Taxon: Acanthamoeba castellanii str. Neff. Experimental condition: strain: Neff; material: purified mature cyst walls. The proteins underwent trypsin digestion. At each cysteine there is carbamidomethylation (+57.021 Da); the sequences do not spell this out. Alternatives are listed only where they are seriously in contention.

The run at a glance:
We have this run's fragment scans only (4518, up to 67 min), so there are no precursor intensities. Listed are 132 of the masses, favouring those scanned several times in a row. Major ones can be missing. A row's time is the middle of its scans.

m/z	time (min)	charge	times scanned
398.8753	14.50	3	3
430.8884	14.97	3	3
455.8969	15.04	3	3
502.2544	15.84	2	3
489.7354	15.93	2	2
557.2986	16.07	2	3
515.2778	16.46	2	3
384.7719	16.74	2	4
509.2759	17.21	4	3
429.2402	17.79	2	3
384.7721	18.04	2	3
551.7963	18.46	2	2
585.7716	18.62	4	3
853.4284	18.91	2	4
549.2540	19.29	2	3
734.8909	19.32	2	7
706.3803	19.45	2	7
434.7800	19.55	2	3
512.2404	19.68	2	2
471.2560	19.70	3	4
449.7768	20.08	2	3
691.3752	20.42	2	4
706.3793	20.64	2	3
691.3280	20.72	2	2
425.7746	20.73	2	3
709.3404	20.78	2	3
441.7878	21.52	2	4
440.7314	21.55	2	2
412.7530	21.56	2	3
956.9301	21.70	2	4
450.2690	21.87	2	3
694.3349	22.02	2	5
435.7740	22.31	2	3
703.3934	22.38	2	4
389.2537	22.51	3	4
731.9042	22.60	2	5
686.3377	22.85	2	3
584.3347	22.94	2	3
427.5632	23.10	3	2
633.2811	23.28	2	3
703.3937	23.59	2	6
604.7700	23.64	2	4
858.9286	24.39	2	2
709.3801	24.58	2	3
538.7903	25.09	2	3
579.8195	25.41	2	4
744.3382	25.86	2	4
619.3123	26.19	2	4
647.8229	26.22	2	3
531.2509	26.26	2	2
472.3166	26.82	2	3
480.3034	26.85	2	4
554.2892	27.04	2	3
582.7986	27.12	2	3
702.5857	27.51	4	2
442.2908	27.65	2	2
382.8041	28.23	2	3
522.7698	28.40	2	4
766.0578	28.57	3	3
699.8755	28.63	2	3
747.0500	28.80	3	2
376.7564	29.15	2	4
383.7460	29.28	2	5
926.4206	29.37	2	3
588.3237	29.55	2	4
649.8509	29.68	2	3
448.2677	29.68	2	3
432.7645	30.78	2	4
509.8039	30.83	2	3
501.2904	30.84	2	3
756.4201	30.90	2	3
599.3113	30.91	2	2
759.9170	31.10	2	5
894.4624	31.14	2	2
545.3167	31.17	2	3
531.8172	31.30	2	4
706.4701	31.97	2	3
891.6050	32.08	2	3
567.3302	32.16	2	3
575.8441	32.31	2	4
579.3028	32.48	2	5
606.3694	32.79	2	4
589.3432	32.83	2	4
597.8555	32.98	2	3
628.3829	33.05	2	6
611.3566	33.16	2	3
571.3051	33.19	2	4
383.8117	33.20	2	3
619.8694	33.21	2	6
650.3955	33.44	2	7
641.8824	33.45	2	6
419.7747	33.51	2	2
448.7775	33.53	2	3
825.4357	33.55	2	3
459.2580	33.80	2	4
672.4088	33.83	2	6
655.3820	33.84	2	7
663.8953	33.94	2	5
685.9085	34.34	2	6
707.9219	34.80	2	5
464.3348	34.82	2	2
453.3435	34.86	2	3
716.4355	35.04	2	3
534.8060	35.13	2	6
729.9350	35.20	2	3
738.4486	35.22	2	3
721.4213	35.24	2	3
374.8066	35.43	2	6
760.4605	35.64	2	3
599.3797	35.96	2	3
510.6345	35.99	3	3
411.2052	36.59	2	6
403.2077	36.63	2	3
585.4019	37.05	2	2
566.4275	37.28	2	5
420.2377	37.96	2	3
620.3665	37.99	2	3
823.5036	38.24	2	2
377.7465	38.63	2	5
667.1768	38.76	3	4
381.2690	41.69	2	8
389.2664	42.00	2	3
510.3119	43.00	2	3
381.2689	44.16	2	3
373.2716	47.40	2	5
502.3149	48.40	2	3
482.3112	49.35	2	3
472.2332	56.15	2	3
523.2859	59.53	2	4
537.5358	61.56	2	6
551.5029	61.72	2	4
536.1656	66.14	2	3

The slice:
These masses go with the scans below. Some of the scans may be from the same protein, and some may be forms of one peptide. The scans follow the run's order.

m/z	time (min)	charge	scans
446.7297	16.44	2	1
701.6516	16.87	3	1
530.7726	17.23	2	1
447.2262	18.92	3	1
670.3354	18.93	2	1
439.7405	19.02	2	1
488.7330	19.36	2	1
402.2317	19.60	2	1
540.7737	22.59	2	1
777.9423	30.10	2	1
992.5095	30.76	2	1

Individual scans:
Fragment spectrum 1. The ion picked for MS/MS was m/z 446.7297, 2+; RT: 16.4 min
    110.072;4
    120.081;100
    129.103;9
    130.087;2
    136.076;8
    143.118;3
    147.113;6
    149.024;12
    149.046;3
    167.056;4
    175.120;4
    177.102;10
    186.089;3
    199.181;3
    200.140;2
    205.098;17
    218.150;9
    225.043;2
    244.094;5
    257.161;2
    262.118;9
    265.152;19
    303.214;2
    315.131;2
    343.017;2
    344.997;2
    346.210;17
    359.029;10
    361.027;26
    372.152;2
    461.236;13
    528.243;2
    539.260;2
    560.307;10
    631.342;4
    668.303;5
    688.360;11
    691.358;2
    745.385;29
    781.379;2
Best match: FGGAVDGAAK
Probability: 99%
Labelled peaks:
120.081: Imm-F
129.103: y1-H2O
130.087: y1-NH3
147.113: y1
177.102: a2
186.089: internal GGA
200.140: y2-H2O
205.098: b2
218.150: y2
244.094: internal DGA
262.118: b3
315.131: internal DGAA
346.210: y4
461.236: y5
560.307: y6
631.342: y7
688.360: y8
745.385: y9

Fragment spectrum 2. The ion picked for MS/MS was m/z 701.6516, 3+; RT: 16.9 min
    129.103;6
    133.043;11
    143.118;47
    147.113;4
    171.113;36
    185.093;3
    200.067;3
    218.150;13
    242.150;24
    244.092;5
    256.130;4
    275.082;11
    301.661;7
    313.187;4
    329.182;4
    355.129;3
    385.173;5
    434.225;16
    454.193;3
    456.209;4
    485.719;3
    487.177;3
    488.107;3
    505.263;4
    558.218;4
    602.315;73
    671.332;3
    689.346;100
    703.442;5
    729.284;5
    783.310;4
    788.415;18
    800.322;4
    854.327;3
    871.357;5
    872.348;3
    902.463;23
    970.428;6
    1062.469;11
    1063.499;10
Best match: AVAAGNEDQNACNVSPASEAK
Probability: 99%
Labelled peaks:
129.103: y1-H2O
133.043: Imm-C(cam)
143.118: a2
147.113: y1
171.113: b2
185.093: internal SP
218.150: y2
242.150: b3
244.092: internal NE
256.130: internal SPA
275.082: internal CN
301.661: y6²⁺
313.187: b4
329.182: y3-H2O
385.173: internal PASE
434.225: y4
456.209: internal PASEA
487.177: internal NEDQ
505.263: y5
602.315: y6
671.332: y7-H2O
689.346: y7
788.415: y8
902.463: y9
970.428: b10

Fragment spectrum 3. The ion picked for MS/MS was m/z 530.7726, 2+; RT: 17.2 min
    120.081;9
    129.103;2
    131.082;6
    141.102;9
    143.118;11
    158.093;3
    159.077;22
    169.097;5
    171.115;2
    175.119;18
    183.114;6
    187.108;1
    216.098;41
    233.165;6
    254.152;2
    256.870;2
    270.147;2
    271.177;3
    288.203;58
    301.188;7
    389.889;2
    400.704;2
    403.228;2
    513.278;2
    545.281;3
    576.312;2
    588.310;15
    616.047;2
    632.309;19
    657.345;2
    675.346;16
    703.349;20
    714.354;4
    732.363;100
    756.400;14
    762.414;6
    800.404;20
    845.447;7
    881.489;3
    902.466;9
Best match: TGGLGSGQDIR
Probability: 99%
Labelled peaks:
131.082: a2
158.093: y1-NH3
159.077: b2
175.119: y1
216.098: b3
271.177: y2-NH3
288.203: y2
403.228: y3
513.278: y4-H2O
588.310: y5
675.346: y6
714.354: y7-H2O
732.363: y7
845.447: y8
902.466: y9

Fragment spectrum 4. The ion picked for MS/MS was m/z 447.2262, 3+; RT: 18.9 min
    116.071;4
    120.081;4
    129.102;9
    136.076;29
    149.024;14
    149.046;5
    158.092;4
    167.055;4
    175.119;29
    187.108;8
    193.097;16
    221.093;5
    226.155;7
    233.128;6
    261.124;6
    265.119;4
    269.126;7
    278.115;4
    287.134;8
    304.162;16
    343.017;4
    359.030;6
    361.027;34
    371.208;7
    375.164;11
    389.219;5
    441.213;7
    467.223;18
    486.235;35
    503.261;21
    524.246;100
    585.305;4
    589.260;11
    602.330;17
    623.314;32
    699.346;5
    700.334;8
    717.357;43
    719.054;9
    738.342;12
Best match: KPYNVDVGYER
Probability: 99%
Labelled peaks:
136.076: Imm-Y
158.092: y1-NH3
175.119: y1
193.097: internal GY-CO
221.093: internal GY
226.155: b2
233.128: internal PY-CO
261.124: internal PY
278.115: internal YN
287.134: y2-NH3
304.162: y2
371.208: b3-H2O
375.164: internal PYN
389.219: b3
467.223: y3
486.235: b4-NH3
503.261: b4
524.246: y4
585.305: b5-NH3
589.260: internal PYNVD
602.330: b5
623.314: y5
699.346: b6-H2O
700.334: b6-NH3
717.357: b6
738.342: y6

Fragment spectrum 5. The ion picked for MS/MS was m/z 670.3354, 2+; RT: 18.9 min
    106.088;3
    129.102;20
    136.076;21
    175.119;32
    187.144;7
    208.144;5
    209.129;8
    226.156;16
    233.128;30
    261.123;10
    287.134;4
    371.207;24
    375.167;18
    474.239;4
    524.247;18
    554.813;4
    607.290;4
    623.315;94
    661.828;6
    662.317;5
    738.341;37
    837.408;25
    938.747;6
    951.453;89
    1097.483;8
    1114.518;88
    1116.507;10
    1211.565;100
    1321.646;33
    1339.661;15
The same neutral mass as scan 4, at another charge and at about the same time. Recurring here: scan 4's b2, y1, y4, y5 and y6.
Best match: KPYNVDVGYER
Probability: 99%
Labelled peaks:
136.076: Imm-Y
175.119: y1
208.144: b2-H2O
209.129: b2-NH3
226.156: b2
233.128: internal PY-CO
261.123: internal PY
287.134: y2-NH3
371.207: b3-H2O
375.167: internal PYN
524.247: y4
623.315: y5
661.828: precursor-NH3²⁺
738.341: y6
837.408: y7
951.453: y8
1097.483: y9-NH3
1114.518: y9
1211.565: y10
1339.661: precursor

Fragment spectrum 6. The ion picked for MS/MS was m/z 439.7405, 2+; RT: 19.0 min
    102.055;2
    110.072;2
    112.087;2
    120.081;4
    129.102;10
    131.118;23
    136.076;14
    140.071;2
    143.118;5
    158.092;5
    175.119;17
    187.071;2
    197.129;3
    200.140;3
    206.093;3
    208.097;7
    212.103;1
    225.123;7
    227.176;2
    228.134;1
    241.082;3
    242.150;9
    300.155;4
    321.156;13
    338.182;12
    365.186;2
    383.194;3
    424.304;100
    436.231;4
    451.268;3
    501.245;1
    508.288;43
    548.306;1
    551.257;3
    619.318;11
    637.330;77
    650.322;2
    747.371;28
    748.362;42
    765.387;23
Best match: LQEGLYR
Probability: 99%
Labelled peaks:
102.055: Imm-E
112.087: Imm-R-NH3
136.076: Imm-Y
158.092: y1-NH3
175.119: y1
187.071: internal EG
225.123: b2-NH3
242.150: b2
300.155: internal EGL
321.156: y2-NH3
338.182: y2
383.194: y6²⁺
451.268: y3
508.288: y4
619.318: y5-H2O
637.330: y5
747.371: y6-H2O
748.362: y6-NH3
765.387: y6

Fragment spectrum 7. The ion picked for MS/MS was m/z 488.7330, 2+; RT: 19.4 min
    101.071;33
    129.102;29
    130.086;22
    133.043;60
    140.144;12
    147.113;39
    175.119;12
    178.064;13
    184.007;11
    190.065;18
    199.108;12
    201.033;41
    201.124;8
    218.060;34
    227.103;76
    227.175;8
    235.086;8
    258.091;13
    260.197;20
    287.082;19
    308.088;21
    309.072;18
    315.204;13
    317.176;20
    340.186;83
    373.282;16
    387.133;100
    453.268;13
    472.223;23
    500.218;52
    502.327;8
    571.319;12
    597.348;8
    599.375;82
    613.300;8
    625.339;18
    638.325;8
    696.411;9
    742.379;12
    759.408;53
Best match: GCCPEIIK
Probability: 99%
Labelled peaks:
129.102: y1-H2O
130.086: y1-NH3
133.043: Imm-C(cam)
147.113: y1
190.065: a2
218.060: b2
260.197: y2
340.186: internal PEI
373.282: y3
387.133: internal CPE
500.218: internal CPEI
502.327: y4
599.375: y5
742.379: y6-NH3
759.408: y6

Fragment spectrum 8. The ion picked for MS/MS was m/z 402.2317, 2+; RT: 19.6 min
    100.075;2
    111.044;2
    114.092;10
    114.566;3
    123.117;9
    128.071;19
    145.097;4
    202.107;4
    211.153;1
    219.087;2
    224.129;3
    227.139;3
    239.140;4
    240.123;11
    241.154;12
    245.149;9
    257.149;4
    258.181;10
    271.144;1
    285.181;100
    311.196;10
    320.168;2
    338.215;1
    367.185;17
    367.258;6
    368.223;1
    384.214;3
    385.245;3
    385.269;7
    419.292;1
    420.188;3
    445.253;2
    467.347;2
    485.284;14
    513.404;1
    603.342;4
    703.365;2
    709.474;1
Best match: unidentified

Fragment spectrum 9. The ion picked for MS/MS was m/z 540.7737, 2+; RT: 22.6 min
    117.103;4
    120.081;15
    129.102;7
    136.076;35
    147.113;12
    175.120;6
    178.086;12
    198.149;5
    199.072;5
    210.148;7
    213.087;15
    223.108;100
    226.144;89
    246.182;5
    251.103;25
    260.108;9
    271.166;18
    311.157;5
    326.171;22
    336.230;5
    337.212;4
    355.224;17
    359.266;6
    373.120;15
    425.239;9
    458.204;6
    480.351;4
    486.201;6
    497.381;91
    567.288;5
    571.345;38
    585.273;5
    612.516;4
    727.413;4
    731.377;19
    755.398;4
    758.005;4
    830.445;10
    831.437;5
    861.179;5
Best match: SYVCPDIVK
Probability: 99%
Labelled peaks:
129.102: y1-H2O
136.076: Imm-Y
147.113: y1
223.108: a2
246.182: y2
251.103: b2
326.171: internal PDI
359.266: y3
373.120: internal CPD
425.239: internal PDIV
486.201: internal CPDI
571.345: y5
731.377: y6
830.445: y7

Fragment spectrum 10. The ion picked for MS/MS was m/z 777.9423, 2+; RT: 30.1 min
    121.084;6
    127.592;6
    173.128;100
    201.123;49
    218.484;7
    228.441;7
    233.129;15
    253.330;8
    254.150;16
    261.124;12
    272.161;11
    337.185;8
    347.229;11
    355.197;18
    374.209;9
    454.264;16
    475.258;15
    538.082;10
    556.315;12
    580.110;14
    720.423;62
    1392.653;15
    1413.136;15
Best match: TVATVVTYPYITVK
Probability: 85%
Labelled peaks:
173.128: a2
201.123: b2
233.129: internal YP-CO
254.150: b3-H2O
261.124: internal YP
272.161: b3
347.229: y3
355.197: b4-H2O
374.209: internal PYI
454.264: b5-H2O
475.258: internal PYIT
720.423: y6

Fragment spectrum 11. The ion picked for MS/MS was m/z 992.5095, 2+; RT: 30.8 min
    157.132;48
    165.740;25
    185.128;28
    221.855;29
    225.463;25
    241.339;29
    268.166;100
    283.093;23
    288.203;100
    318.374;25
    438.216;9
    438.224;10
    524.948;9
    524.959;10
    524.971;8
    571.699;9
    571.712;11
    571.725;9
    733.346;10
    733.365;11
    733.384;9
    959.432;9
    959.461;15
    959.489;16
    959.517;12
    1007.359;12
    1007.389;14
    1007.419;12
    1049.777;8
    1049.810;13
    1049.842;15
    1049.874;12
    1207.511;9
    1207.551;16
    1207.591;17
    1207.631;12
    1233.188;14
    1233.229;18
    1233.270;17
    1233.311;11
Best match: AITVGATYFTGGLGSGQDIR
Probability: 60%
Labelled peaks:
157.132: a2
185.128: b2
268.166: b3-H2O
288.203: y2
959.489: y10
1207.591: y12

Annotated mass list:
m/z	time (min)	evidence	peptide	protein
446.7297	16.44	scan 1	FGGAVDGAAK	ATP-citrate synthase (L8GXB0)
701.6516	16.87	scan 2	AVAAGNEDQNACNVSPASEAK	Peptidase S8 and S53 subtilisin kexin sedolisin, putative (L8GSQ9)
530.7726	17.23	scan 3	TGGLGSGQDIR	Peptidase S8 and S53 subtilisin kexin sedolisin, putative (L8GSQ9)
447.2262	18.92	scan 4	KPYNVDVGYER	Actinrelated protein 3, putative (L8HDK5)
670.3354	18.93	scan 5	KPYNVDVGYER	Actinrelated protein 3, putative (L8HDK5)
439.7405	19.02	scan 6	LQEGLYR	ATP-citrate synthase (L8GXB0)
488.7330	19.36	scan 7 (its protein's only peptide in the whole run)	GCCPEIIK	Glutathione Stransferase, C-terminal domain containing protein (L8H602) (rests on one peptide)
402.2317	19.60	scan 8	no label	-
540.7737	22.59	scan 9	SYVCPDIVK	Actinrelated protein 3, putative (L8HDK5)
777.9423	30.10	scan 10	TVATVVTYPYITVK	Carrier superfamily protein (L8H5C1)
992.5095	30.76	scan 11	AITVGATYFTGGLGSGQDIR (uncertain)	Peptidase S8 and S53 subtilisin kexin sedolisin, putative (L8GSQ9), if the peptide is right

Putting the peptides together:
- Scans 1 and 6: 2 peptides of ATP-citrate synthase (ACA1_058740, L8GXB0). These scans cover residues 959-968 and 1103-1109 of its 1130 residues.
- Scans 2 and 3: 2 peptides of Peptidase S8 and S53 subtilisin kexin sedolisin, putative (ACA1_223330, L8GSQ9). These scans cover residues 286-306 and 316-326 of its 423 residues. Scan 11 may belong here too.
- Scans 4, 5 and 9: 2 peptides of Actinrelated protein 3, putative (ACA1_396540, L8HDK5). These scans cover residues 241-249 and 274-284 of its 428 residues.